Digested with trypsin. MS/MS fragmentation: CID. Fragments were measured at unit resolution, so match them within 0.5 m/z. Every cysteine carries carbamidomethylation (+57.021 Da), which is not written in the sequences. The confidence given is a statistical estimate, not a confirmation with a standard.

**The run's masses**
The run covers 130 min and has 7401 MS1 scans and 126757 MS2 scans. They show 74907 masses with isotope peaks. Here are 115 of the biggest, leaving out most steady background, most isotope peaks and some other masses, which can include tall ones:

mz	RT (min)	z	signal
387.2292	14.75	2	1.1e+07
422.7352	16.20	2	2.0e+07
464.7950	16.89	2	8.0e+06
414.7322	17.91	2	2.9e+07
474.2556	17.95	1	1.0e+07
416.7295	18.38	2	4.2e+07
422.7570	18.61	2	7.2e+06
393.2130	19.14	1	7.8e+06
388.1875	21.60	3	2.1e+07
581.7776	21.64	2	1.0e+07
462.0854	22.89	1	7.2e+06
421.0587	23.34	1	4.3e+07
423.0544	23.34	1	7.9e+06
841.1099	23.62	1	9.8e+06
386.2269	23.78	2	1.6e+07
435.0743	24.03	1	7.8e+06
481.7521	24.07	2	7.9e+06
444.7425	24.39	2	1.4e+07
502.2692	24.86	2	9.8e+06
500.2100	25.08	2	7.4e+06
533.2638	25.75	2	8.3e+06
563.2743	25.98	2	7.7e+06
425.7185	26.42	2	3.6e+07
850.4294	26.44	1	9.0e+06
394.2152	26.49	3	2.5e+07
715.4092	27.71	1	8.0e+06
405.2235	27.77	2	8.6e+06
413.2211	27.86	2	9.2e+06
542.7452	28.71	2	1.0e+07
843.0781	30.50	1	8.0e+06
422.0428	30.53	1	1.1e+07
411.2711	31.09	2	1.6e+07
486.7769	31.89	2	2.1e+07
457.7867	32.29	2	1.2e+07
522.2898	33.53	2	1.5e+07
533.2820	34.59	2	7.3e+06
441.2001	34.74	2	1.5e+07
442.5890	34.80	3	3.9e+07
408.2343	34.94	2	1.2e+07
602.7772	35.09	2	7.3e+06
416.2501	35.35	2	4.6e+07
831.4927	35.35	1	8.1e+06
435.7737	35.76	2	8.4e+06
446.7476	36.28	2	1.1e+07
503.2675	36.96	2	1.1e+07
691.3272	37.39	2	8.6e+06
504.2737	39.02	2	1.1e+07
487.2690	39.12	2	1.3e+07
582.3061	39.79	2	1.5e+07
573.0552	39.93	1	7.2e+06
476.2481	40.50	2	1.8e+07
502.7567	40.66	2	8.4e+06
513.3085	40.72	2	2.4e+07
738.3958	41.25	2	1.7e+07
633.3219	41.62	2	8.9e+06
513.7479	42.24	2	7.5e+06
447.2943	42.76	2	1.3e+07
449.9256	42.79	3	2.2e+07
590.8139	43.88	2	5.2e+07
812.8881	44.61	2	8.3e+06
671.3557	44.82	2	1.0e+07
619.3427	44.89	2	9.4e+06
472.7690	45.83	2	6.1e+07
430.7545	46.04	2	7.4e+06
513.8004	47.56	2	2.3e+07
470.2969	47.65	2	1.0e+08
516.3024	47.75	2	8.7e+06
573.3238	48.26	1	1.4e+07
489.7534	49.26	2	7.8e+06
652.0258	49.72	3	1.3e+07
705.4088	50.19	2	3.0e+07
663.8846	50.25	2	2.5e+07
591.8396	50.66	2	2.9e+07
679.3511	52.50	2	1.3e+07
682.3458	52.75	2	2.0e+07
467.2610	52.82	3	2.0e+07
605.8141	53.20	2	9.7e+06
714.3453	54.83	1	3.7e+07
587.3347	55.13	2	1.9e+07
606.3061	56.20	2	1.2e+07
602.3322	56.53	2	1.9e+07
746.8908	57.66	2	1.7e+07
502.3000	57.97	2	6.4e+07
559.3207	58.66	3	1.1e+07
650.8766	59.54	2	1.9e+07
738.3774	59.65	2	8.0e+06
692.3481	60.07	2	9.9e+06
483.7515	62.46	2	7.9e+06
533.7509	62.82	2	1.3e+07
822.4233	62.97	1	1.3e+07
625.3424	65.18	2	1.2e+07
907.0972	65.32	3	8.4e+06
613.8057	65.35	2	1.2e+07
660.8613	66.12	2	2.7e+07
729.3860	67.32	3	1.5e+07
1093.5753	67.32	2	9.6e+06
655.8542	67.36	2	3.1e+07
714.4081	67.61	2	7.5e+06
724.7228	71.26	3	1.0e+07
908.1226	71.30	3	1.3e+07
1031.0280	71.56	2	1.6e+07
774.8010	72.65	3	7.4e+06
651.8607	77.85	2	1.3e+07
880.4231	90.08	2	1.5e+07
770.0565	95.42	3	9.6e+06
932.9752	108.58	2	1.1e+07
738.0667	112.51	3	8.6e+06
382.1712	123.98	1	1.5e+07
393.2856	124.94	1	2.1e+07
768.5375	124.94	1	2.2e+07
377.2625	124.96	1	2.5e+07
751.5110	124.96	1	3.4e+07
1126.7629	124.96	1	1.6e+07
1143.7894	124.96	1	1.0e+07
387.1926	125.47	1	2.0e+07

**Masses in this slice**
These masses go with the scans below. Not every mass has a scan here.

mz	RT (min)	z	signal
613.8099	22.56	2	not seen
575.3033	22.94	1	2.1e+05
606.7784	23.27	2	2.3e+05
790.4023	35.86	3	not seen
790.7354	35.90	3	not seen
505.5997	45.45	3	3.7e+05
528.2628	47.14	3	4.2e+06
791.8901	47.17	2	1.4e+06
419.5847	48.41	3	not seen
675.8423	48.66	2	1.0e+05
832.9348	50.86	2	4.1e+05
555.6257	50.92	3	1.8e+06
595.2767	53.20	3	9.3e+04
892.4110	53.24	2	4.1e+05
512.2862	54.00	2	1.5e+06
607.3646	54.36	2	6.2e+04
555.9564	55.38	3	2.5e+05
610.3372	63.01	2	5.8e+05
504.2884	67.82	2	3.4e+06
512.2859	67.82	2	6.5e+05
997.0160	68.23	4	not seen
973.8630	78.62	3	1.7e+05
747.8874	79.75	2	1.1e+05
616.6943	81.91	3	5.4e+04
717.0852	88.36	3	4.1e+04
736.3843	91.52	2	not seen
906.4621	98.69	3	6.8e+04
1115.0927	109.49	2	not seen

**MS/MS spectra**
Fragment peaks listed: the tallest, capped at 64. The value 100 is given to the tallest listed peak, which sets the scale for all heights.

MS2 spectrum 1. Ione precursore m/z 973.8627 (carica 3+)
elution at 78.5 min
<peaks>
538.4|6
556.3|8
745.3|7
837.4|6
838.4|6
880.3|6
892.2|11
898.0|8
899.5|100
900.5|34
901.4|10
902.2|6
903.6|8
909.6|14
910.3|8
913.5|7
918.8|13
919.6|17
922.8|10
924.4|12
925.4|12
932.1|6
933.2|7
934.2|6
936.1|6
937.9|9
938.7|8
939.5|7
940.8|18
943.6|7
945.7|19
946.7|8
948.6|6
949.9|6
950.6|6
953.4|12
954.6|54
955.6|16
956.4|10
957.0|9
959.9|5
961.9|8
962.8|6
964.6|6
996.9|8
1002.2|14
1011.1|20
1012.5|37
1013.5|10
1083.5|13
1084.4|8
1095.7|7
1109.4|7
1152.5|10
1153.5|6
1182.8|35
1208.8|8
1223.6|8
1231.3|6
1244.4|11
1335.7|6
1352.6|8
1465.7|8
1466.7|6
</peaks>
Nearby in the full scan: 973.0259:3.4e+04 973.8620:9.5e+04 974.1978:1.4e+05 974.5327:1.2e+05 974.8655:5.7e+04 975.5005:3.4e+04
Annotation:
ion	m/z
b5	556.3
b8	838.4
y9	899.5
y9 isotope	900.5
b9	909.6
b21-H2O++	945.7
y21-H2O++	953.4
b21++	954.6
b22-H2O++	1002.2
b22++	1011.1
y10	1012.5
y10 isotope	1013.5
y11	1083.5
y11 isotope	1084.4
b12	1152.5
b12 isotope	1153.5
y26++	1182.8
b13	1223.6
b27++	1244.4
Putative peptide: LLESLPQGASGVAGLAGSDLALPAQVASAQK, probability 90%

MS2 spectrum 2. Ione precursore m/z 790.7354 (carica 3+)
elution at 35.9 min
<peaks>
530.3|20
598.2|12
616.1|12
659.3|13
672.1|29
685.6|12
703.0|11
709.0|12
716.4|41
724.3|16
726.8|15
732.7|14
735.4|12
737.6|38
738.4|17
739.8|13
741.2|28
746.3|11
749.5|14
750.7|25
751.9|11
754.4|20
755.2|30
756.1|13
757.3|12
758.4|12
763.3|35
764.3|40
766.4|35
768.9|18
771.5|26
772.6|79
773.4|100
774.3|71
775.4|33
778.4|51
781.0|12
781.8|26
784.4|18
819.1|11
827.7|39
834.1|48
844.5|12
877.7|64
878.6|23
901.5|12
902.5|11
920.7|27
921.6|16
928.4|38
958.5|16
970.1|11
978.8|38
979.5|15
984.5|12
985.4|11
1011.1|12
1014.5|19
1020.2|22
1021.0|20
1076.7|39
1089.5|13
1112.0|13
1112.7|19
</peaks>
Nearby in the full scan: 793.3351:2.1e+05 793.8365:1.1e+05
Annotation:
ion	m/z
y6	530.3
y7	659.3
y16++	672.1
y8	716.4
b17++	763.3
y9	773.4
b19++	827.7
y19++	834.1
y10	844.5
y20++	877.7
y11	901.5
b21++	920.7
y21++	928.4
y12	958.5
y22++	978.8
b23++	984.5
b24++	1020.2
b25++	1076.7
b26++	1112.0
Putative peptide: AAEAATTSVPKPSAEGGAGGEGAALAK at M+1, probability 99%

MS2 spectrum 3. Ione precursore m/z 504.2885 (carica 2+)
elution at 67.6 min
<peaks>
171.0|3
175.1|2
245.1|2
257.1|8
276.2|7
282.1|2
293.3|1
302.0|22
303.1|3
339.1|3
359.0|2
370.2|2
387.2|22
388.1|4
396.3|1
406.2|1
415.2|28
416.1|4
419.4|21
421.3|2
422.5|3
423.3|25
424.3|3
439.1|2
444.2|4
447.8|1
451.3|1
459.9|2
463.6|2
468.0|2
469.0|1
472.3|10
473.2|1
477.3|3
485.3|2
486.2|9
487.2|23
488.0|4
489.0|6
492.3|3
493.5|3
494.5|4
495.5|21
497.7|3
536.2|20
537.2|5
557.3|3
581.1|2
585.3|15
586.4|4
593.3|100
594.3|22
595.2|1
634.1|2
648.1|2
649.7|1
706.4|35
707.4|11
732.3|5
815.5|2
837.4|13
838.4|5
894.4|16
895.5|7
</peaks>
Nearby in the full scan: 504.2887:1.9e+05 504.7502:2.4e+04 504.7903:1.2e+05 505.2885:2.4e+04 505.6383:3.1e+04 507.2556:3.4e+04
Annotation:
ion	m/z
b2	171.0
y1	175.1
y2	276.2
b3	302.0
a4	387.2
b4	415.2
b4 isotope	416.1
y7++	419.4
y3	423.3
y3 isotope	424.3
b5	472.3
b5 isotope	473.2
precursor-H2O++	495.5
y4	536.2
y4 isotope	537.2
a6	557.3
b6	585.3
b6 isotope	586.4
y5	593.3
y5 isotope	594.3
y6	706.4
y6 isotope	707.4
b7	732.3
y7	837.4
y7 isotope	838.4
y8	894.4
y8 isotope	895.5
Putative peptide: IGMLGLFTR, probability 99%

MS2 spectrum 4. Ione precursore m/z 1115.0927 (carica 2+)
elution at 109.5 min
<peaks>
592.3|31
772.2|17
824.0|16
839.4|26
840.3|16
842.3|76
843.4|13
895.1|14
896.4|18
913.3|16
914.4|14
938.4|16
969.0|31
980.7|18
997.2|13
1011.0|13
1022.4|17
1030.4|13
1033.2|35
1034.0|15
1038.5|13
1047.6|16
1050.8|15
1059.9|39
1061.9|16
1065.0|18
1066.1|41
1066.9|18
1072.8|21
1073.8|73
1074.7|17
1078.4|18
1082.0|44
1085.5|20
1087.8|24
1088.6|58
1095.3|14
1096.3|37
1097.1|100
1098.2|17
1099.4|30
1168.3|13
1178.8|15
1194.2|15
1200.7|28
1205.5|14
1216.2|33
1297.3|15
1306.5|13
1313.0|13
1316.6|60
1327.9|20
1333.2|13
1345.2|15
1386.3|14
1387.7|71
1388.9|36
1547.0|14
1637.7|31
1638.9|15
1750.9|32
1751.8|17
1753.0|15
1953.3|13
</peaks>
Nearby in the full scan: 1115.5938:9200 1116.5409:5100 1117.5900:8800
Annotation:
ion	m/z
y5	592.3
b9	842.3
b9 isotope	843.4
b10	913.3
y12	1316.6
y13	1387.7
b17	1637.7
b17 isotope	1638.9
b18	1750.9
b18 isotope	1751.8
Putative peptide: TDPLGSISAAPWGSALILPISY, probability 65%

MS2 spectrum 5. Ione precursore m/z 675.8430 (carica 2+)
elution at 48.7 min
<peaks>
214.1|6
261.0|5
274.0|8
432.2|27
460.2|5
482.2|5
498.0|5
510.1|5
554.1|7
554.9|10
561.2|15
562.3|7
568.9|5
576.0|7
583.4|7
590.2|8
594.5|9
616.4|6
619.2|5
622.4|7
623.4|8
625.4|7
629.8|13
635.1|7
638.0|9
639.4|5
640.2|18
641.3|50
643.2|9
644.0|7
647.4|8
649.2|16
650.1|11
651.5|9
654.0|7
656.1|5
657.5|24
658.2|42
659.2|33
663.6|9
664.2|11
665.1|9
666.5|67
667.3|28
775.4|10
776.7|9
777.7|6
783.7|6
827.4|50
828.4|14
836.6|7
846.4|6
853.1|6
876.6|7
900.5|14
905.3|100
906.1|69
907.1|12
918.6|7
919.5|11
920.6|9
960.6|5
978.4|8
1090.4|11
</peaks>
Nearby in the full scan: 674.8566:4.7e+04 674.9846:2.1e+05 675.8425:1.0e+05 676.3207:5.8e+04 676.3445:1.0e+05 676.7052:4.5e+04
Annotation:
ion	m/z
b2	261.0
y4	432.2
y5	561.2
y5 isotope	562.3
precursor-H2O++	666.5
y7	775.4
y8	846.4
b8	919.5
y10	1090.4
Putative peptide: FLDEATLEPSTK, probability 55%

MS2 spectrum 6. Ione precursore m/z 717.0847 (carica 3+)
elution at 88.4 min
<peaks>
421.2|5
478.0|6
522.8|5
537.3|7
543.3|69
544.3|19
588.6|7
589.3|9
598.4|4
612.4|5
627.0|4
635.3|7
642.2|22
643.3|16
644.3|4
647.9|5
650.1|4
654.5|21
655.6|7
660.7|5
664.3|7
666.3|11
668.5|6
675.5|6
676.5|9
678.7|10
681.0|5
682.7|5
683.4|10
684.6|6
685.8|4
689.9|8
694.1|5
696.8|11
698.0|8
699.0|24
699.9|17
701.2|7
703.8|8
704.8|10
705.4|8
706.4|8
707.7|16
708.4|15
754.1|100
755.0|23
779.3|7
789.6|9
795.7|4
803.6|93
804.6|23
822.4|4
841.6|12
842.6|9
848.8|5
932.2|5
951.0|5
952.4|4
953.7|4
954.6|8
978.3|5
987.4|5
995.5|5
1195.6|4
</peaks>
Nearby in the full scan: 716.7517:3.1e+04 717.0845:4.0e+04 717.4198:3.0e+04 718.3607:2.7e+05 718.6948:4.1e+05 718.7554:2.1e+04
Annotation:
ion	m/z
b6	537.3
y5	543.3
y5 isotope	544.3
y6 or y12++	642.2
b13++	654.5
b7	666.3
y13-H2O++	676.5
b15++	754.1
b8	779.3
b16++	803.6
y8	841.6
y9	954.6
Putative peptide: PAIGVVELSQSIIQAVPLSAR at M+1, probability 90%

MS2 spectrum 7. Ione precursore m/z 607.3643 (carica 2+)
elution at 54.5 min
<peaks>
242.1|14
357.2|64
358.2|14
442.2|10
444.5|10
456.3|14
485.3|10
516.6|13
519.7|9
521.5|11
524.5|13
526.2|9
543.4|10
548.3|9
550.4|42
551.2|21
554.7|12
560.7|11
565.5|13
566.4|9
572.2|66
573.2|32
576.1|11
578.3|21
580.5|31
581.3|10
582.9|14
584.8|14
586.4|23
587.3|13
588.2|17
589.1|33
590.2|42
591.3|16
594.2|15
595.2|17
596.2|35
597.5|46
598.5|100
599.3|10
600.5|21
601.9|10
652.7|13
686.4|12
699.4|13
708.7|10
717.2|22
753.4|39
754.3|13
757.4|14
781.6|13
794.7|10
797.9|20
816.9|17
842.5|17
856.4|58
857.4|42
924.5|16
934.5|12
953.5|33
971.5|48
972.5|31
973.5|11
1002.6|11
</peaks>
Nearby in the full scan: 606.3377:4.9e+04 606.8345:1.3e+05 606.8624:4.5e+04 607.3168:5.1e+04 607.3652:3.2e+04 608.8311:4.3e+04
Annotation: nothing assigned
Putative peptide: unassigned

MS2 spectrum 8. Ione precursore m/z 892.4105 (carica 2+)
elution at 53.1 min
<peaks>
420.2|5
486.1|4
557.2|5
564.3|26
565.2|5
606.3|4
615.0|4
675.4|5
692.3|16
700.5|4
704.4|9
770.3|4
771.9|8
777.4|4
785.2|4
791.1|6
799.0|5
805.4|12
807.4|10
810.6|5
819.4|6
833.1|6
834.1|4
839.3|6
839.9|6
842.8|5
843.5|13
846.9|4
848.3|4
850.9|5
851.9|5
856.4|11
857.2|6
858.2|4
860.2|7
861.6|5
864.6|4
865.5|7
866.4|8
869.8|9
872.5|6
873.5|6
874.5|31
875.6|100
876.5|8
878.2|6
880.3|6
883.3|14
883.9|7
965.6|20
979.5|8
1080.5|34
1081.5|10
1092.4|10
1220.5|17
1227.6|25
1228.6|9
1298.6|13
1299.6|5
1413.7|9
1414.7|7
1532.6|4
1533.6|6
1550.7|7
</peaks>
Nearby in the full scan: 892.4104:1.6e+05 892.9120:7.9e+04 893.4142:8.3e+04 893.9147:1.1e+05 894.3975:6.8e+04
Annotation:
ion	m/z
y4	420.2
b5	486.1
b6	557.2
y6	564.3
y6 isotope	565.2
y7	692.3
b7	704.4
y14++	771.9
y8	805.4
y15++	807.4
b8	819.4
precursor-H2O++	883.3
y9	965.6
b9	979.5
y10	1080.5
y10 isotope	1081.5
b10	1092.4
b11	1220.5
y11	1227.6
y11 isotope	1228.6
y12	1298.6
y12 isotope	1299.6
y13	1413.7
y13 isotope	1414.7
b15-H2O	1532.6
b15-NH3	1533.6
b15	1550.7
Putative peptide: VAAEDAFDCLQSGSVSK, probability 99%

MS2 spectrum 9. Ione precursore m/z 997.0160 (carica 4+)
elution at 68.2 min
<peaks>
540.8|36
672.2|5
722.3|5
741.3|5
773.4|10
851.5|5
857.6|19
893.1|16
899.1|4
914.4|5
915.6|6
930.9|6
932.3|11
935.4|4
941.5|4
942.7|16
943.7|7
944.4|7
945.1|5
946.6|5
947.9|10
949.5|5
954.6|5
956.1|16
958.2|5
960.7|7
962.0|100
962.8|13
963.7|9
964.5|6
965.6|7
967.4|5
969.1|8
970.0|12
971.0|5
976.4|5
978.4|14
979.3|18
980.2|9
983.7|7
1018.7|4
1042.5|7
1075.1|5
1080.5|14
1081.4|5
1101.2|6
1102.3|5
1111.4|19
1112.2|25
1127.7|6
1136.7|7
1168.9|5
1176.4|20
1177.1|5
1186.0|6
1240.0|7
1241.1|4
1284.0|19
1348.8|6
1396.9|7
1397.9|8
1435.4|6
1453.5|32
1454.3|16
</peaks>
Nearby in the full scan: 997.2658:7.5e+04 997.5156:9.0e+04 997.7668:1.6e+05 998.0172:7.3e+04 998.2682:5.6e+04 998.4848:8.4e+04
Annotation:
ion	m/z
y9++	540.8
y6	773.4
y15++	857.6
y16++ or y25-H2O+++	893.1
b11-H2O	914.4
b20++	930.9
b11	932.3
y17++	942.7
y27+++	956.1
y18++	978.4
y9	1080.5
y9 isotope	1081.4
b24++	1101.2
y21++	1111.4
b25++	1136.7
y22++ or b26-H2O++	1176.4
y24++	1284.0
b30++	1396.9
y26++	1397.9
b31++	1453.5
Putative peptide: TADAASATATASTAVESQEPVAAVAPVKPVLPPIPEDEQR, probability 90%

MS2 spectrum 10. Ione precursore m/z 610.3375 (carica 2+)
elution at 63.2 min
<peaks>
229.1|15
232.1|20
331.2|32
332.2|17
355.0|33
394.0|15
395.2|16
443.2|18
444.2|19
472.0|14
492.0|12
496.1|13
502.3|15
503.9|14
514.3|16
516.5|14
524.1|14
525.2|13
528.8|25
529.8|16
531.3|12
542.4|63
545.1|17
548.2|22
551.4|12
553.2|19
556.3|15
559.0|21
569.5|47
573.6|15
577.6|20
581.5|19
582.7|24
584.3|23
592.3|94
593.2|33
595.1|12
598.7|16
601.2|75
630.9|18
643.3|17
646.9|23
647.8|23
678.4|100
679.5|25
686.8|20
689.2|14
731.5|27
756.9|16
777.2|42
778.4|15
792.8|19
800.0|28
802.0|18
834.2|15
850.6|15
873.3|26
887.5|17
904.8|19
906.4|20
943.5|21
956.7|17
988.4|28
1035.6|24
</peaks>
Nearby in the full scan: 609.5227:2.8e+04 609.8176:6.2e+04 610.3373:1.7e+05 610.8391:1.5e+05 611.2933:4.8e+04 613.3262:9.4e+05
Annotation:
ion	m/z
y2	232.1
y3	331.2
b4	443.2
y4	444.2
y5-NH3 or a5	514.3
y5	531.3
b5	542.4
precursor-H2O++	601.2
y6	678.4
y6 isotope	679.5
b6	689.2
y7	777.2
y8	906.4
b9	988.4
y9	1035.6
Putative peptide: LAEEVFSIVGR, probability 99%

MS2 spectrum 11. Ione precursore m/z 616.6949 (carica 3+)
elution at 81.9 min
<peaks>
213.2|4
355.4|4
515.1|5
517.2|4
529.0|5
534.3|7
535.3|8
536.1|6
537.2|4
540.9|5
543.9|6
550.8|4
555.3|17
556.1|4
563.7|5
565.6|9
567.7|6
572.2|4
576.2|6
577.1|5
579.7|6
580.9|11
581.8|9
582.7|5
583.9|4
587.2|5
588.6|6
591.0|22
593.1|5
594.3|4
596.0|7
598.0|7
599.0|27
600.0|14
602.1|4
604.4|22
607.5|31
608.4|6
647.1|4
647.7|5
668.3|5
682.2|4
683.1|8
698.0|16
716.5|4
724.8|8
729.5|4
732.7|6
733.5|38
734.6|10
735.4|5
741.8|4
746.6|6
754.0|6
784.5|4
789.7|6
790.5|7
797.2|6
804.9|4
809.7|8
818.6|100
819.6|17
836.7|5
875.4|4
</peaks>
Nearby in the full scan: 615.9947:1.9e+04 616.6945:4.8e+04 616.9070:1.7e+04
Annotation:
ion	m/z
b2	213.2
b6 or y10++	555.3
y11++	591.0
b7	668.3
y13++	698.0
y14++	733.5
y16-H2O++	809.7
y16++	818.6
Putative peptide: VLGIATIAGQVVHEITAR, probability 90%

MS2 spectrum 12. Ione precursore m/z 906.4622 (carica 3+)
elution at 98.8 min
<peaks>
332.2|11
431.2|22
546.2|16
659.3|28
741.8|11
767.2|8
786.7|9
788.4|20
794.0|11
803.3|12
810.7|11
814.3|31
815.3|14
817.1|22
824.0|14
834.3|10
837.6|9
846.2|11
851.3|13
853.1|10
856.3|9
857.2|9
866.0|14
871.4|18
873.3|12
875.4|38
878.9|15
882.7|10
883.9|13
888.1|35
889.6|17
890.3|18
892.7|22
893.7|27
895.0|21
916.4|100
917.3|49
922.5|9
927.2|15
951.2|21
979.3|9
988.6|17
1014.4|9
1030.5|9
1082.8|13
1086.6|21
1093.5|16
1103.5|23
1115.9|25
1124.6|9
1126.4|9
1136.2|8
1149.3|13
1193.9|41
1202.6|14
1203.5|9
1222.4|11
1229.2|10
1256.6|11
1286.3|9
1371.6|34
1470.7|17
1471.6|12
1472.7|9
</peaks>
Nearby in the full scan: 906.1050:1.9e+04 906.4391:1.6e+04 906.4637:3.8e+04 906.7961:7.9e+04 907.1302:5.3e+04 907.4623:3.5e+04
Annotation:
ion	m/z
y3	332.2
y4	431.2
y5	546.2
y6	659.3
y7	788.4
y15++	853.1
b15-H2O++	856.3
y8	875.4
b8	916.4
b8 isotope	917.3
y17++	951.2
y9	988.6
b18++	1030.5
b19++	1086.6
y10	1103.5
y21++	1149.3
b21++	1193.9
y11	1202.6
y11 isotope	1203.5
b22++	1222.4
y22++	1229.2
b23++	1286.3
Putative peptide: FLCPADIVPPYIEVDLSELDVGQK, probability 99%

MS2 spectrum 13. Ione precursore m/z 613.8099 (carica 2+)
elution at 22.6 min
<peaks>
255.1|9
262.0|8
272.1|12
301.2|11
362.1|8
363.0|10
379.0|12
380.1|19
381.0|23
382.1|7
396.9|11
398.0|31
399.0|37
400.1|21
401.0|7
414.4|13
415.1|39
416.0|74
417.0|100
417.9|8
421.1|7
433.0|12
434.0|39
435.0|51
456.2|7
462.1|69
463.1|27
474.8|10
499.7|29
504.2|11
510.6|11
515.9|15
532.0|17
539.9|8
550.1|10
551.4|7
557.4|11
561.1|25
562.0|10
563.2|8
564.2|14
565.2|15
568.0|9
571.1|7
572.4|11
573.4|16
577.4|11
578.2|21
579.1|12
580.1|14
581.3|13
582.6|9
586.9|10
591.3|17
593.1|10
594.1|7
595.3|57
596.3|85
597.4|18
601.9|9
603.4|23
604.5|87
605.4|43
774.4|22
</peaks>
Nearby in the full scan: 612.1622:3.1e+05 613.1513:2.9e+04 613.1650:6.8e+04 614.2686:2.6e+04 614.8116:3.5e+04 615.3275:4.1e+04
Annotation:
ion	m/z
y2	262.0
y8++	456.2
y4	504.2
y10++	557.4
y5	603.4
precursor-H2O++	604.5
y7	774.4
Putative peptide: LDSHGNVIESR, probability 85%

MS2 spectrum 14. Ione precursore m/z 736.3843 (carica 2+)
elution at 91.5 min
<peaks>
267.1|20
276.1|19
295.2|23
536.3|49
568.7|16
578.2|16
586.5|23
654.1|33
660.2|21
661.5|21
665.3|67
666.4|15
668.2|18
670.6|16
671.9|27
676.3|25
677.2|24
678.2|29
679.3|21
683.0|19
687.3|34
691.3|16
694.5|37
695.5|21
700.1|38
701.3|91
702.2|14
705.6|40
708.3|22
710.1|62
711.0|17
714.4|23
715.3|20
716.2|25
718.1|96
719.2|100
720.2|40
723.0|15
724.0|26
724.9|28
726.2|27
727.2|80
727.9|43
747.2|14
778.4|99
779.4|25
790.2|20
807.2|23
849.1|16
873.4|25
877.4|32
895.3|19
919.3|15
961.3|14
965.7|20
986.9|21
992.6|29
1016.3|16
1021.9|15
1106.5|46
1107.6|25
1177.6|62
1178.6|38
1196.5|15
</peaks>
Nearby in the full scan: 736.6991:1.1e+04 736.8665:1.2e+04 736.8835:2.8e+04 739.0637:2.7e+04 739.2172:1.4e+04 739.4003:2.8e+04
Annotation:
ion	m/z
a2	267.1
y2	276.1
b2	295.2
y4	536.3
b5-NH3	578.2
y5	665.3
y5 isotope	666.4
b6-H2O	676.3
precursor-H2O++	727.2
y6	778.4
y6 isotope	779.4
b7	807.2
y7	877.4
b8-NH3	919.3
y8	992.6
y9	1106.5
y9 isotope	1107.6
y10	1177.6
y10 isotope	1178.6
b10	1196.5
Putative peptide: FFANDVLEFLTR, probability 99%

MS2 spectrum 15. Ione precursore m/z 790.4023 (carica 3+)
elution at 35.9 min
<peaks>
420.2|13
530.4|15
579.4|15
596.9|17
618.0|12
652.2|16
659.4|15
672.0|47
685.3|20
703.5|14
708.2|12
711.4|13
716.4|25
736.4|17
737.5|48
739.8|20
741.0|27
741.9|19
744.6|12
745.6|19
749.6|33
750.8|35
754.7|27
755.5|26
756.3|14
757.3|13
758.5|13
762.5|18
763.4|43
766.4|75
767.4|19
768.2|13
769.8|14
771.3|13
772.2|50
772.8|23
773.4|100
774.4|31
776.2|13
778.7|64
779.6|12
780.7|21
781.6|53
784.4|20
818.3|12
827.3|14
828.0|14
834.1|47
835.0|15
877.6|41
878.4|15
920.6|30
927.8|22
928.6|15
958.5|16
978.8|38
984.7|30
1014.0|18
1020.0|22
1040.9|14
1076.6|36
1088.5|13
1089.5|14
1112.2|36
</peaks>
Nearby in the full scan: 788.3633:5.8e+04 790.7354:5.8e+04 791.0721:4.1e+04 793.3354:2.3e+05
Annotation:
ion	m/z
y6	530.4
y7	659.4
y16++	672.0
b8-H2O	685.3
b8	703.5
y8	716.4
b17++	763.4
y9	773.4
y9 isotope	774.4
y19++	834.1
y20++	877.6
b21++	920.6
y12	958.5
y22++	978.8
b23++	984.7
y23++	1014.0
b24++	1020.0
b25++	1076.6
b26++	1112.2
Putative peptide: AAEAATTSVPKPSAEGGAGGEGAALAK, probability 99%

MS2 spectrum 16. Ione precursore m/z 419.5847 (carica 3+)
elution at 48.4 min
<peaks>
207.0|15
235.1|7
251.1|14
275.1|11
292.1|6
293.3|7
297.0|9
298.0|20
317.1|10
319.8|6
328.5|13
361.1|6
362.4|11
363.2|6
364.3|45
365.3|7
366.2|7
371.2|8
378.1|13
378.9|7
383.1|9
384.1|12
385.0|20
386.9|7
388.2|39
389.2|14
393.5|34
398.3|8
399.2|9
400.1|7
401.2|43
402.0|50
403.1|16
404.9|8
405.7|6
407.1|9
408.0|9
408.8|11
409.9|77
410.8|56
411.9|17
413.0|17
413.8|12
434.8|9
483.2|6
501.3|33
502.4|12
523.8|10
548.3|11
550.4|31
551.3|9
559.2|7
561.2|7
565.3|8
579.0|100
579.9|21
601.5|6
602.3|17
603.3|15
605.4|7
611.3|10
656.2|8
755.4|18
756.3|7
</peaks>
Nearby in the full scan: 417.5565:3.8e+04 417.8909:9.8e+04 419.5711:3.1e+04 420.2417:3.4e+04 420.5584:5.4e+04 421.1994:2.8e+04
Annotation:
ion	m/z
y3	317.1
y4-NH3	371.2
b7++	378.1
y4	388.2
y4 isotope	389.2
b8++	434.8
y5	501.3
y5 isotope	502.4
y10++	550.4
y11++	579.0
b6	656.2
b7	755.4
b7 isotope	756.3
Putative peptide: VGLRDDVLAAVK at M+1, probability 99%

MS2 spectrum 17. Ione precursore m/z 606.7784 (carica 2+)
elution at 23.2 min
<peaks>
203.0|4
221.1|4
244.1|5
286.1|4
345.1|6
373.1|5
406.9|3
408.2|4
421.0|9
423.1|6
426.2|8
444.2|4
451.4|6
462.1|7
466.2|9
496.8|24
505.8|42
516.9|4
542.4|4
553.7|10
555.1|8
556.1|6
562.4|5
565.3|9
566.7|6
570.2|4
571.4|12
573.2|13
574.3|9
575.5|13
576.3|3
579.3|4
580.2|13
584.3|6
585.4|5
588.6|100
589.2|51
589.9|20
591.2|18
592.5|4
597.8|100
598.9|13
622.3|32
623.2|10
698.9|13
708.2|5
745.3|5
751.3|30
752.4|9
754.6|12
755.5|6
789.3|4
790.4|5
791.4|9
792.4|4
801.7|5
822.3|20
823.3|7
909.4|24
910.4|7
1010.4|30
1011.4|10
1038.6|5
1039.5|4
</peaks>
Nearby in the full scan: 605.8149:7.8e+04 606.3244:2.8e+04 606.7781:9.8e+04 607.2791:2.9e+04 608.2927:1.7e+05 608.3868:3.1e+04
Annotation:
ion	m/z
b2	203.0
b4-H2O	373.1
b5-H2O	444.2
b5	462.1
y9-H2O++	496.8
y9++	505.8
y4	565.3
b6-H2O	573.2
b6	591.2
precursor-H2O++	597.8
y5	622.3
y5 isotope	623.2
b8-NH3	745.3
y6	751.3
y6 isotope	752.4
y7	822.3
y7 isotope	823.3
y8 or b9	909.4
y9	1010.4
y9 isotope	1011.4
Putative peptide: TTTSAEGNFER, probability 99%

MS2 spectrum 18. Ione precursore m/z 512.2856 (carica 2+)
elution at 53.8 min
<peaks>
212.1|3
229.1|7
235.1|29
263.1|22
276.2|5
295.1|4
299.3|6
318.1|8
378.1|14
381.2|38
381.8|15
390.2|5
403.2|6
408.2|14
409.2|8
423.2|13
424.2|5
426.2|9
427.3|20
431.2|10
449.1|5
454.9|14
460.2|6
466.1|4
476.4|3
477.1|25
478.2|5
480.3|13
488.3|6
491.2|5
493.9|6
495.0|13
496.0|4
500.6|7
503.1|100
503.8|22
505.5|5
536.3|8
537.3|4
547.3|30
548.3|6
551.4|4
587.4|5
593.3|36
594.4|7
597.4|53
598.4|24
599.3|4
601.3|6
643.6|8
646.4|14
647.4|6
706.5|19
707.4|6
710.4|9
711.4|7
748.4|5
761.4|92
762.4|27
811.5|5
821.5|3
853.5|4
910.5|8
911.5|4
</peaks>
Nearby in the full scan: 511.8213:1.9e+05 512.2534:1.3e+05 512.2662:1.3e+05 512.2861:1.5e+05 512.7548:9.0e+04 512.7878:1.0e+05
Relative to scan 3, the neutral mass is about 15.99 Da heavier. The peaks in common include that scan's y2, y3, y4, y5 and y6. Shifted by that mass: scan 3's b3 to 318.1, b4 to 431.2, b5 to 488.3, b6 to 601.3, b7 to 748.4.
Annotation:
ion	m/z
y2	276.2
b3	318.1
y3	423.2
y3 isotope	424.2
y7++	427.3
b4	431.2
b5	488.3
precursor-H2O++	503.1
y4	536.3
y5	593.3
y5 isotope	594.4
b6	601.3
y6	706.5
y6 isotope	707.4
b7	748.4
y7	853.5
y8	910.5
y8 isotope	911.5
Putative peptide: IGM[Oxidation]LGLFTR, probability 99%

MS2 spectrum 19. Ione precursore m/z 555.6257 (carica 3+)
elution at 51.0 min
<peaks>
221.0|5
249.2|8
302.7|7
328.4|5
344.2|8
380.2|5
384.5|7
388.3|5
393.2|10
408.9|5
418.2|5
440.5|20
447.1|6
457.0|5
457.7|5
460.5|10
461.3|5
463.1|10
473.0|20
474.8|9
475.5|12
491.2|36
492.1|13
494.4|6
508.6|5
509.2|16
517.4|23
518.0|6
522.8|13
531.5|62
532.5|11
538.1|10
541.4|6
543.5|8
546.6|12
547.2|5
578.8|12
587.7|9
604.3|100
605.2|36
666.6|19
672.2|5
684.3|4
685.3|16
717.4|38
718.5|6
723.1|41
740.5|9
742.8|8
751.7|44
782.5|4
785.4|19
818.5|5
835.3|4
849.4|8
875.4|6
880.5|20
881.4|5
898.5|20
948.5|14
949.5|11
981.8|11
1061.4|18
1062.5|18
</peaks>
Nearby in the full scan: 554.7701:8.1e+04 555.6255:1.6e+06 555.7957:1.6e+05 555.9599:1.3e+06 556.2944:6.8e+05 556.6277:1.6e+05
Annotation:
ion	m/z
b2	221.0
y5++	302.7
y3-H2O	344.2
b7++	393.2
y7++	440.5
b8++	474.8
y4	491.2
y4 isotope	492.1
b9++	531.5
b10-H2O++	578.8
b10++	587.7
y5	604.3
y5 isotope	605.2
y11++	666.6
b6	684.3
y6	717.4
y6 isotope	718.5
y12++	723.1
y13++	751.7
b7	785.4
y7	880.5
y7 isotope	881.4
b8	948.5
b9	1061.4
Putative peptide: YGLNHVTYLIEQSK, probability 99%

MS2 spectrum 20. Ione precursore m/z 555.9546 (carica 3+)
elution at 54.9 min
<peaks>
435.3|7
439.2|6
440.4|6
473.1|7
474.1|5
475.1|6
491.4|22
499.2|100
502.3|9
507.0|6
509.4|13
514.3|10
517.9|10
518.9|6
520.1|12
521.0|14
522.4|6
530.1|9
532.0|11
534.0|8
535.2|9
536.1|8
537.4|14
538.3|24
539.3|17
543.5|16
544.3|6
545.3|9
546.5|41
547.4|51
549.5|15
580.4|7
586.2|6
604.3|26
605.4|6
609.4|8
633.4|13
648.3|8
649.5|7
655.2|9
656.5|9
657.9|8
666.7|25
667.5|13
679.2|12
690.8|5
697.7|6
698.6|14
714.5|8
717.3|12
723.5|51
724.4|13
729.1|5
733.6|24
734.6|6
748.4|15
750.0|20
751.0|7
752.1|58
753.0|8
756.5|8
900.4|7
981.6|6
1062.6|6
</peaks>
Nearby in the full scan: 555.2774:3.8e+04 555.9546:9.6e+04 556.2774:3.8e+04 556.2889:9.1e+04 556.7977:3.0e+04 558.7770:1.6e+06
Against scan 19, this peptide measures about 0.99 Da heavier. Shared peaks include scan 19's b8++, y5, y6, y11++, y12++ and y13++.
Annotation:
ion	m/z
y4-H2O	473.1
b8++	475.1
y4 or y8++	491.4
b9++ or y9-H2O++	532.0
b5	586.2
y5	604.3
y5 isotope	605.4
y10++	609.4
y11++	666.7
y6	717.3
y12++	723.5
y13++	752.1
y8	981.6
b9	1062.6
Putative peptide: YGLN[Deamidated]HVTYLIEQSK, probability 95%

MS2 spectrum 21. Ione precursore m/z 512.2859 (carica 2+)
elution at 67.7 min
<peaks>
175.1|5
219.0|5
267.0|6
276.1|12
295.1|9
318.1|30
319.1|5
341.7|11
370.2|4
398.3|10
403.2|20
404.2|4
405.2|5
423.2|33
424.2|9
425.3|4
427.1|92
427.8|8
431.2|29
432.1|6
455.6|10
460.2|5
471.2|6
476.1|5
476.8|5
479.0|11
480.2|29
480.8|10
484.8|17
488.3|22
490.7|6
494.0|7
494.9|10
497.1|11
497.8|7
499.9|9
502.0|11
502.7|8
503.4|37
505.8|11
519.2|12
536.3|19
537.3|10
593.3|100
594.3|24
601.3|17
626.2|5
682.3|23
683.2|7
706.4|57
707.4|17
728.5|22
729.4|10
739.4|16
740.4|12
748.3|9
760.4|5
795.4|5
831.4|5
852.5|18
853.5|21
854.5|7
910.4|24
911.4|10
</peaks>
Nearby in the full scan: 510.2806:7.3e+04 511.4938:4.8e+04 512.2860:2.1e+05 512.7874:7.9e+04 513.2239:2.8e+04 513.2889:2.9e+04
The same precursor as scan 18, but 14 min later. The peaks in common include scan 18's y2, y3, y4, y5, y6, y7, y7++ and y8.
Annotation:
ion	m/z
y1	175.1
y2	276.1
b3	318.1
a4	403.2
y3-H2O	405.2
y3	423.2
y3 isotope	424.2
y7++	427.1
b4	431.2
b4 isotope	432.1
a5	460.2
b5-NH3	471.2
b5	488.3
precursor-H2O++	503.4
y4	536.3
y5	593.3
y5 isotope	594.3
b6	601.3
y6	706.4
y6 isotope	707.4
b7	748.3
b8-H2O	831.4
y7	853.5
y7 isotope	854.5
y8	910.4
y8 isotope	911.4
Putative peptide: IGM[Oxidation]LGLFTR, probability 99%

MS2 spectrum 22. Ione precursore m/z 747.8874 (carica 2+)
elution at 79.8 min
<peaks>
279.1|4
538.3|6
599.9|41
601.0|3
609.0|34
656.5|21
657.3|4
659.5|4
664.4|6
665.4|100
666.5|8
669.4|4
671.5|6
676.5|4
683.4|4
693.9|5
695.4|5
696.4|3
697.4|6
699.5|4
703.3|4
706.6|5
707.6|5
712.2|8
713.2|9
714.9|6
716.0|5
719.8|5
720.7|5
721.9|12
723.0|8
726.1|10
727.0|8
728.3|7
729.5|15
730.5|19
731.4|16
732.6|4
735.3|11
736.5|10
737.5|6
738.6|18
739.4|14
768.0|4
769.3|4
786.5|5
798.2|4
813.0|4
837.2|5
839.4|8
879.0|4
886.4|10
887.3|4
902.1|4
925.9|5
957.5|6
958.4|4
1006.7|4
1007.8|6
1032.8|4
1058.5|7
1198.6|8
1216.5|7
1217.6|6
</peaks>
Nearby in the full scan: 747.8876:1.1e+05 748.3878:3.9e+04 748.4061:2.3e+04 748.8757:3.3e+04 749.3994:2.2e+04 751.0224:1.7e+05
Annotation:
ion	m/z
y2	279.1
y5	538.3
b6	656.5
b6 isotope	657.3
y8	839.4
b8	886.4
b8 isotope	887.3
b9	957.5
b9 isotope	958.4
b10	1058.5
b12-H2O	1198.6
b12	1216.5
b12 isotope	1217.6
Putative peptide: QVVTEVTEATSALF, probability 90%

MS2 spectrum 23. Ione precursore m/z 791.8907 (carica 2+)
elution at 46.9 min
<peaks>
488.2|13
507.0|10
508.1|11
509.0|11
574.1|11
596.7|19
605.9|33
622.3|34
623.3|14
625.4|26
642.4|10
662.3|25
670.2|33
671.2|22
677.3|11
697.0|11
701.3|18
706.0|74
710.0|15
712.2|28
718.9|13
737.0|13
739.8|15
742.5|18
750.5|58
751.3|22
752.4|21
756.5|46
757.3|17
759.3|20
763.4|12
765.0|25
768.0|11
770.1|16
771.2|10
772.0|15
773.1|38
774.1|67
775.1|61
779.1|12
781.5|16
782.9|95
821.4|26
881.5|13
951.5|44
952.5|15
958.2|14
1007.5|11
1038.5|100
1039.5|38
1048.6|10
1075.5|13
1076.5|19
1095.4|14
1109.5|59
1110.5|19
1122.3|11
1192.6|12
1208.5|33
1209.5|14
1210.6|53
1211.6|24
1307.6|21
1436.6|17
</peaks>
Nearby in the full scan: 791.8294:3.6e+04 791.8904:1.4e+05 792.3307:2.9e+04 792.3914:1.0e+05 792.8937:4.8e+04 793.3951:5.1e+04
Annotation:
ion	m/z
y4	488.2
y10++	605.9
y5	625.4
y11++	662.3
y12++	706.0
y13++	763.4
precursor-H2O++	782.9
y7	951.5
y7 isotope	952.5
y8	1038.5
y8 isotope	1039.5
b10	1095.4
y9	1109.5
y9 isotope	1110.5
y10-H2O	1192.6
b11	1208.5
b11 isotope	1209.5
y10	1210.6
y10 isotope	1211.6
b12	1307.6
b13	1436.6
Putative peptide: GDSLTASYYHIVEK, probability 99%

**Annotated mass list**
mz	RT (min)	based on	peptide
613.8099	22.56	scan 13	LDSHGNVIESR
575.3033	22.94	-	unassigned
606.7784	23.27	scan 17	TTTSAEGNFER
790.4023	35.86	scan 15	AAEAATTSVPKPSAEGGAGGEGAALAK
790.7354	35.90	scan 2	AAEAATTSVPKPSAEGGAGGEGAALAK at M+1
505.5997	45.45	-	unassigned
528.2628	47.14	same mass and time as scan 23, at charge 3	GDSLTASYYHIVEK
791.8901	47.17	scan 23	GDSLTASYYHIVEK
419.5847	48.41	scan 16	VGLRDDVLAAVK at M+1
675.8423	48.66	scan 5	FLDEATLEPSTK (uncertain)
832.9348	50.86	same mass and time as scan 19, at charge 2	YGLNHVTYLIEQSK
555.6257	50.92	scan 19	YGLNHVTYLIEQSK
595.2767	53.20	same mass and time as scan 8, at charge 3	VAAEDAFDCLQSGSVSK
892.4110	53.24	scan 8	VAAEDAFDCLQSGSVSK
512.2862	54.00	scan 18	IGM[Oxidation]LGLFTR
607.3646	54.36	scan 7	unassigned
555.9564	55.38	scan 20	YGLN[Deamidated]HVTYLIEQSK
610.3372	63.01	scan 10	LAEEVFSIVGR
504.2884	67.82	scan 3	IGMLGLFTR
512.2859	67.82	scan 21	IGM[Oxidation]LGLFTR
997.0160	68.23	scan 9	TADAASATATASTAVESQEPVAAVAPVKPVLPPIPEDEQR
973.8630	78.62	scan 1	LLESLPQGASGVAGLAGSDLALPAQVASAQK
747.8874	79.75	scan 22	QVVTEVTEATSALF
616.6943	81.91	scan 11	VLGIATIAGQVVHEITAR
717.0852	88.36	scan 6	PAIGVVELSQSIIQAVPLSAR at M+1
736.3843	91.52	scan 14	FFANDVLEFLTR
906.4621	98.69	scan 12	FLCPADIVPPYIEVDLSELDVGQK
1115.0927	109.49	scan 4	TDPLGSISAAPWGSALILPISY (uncertain)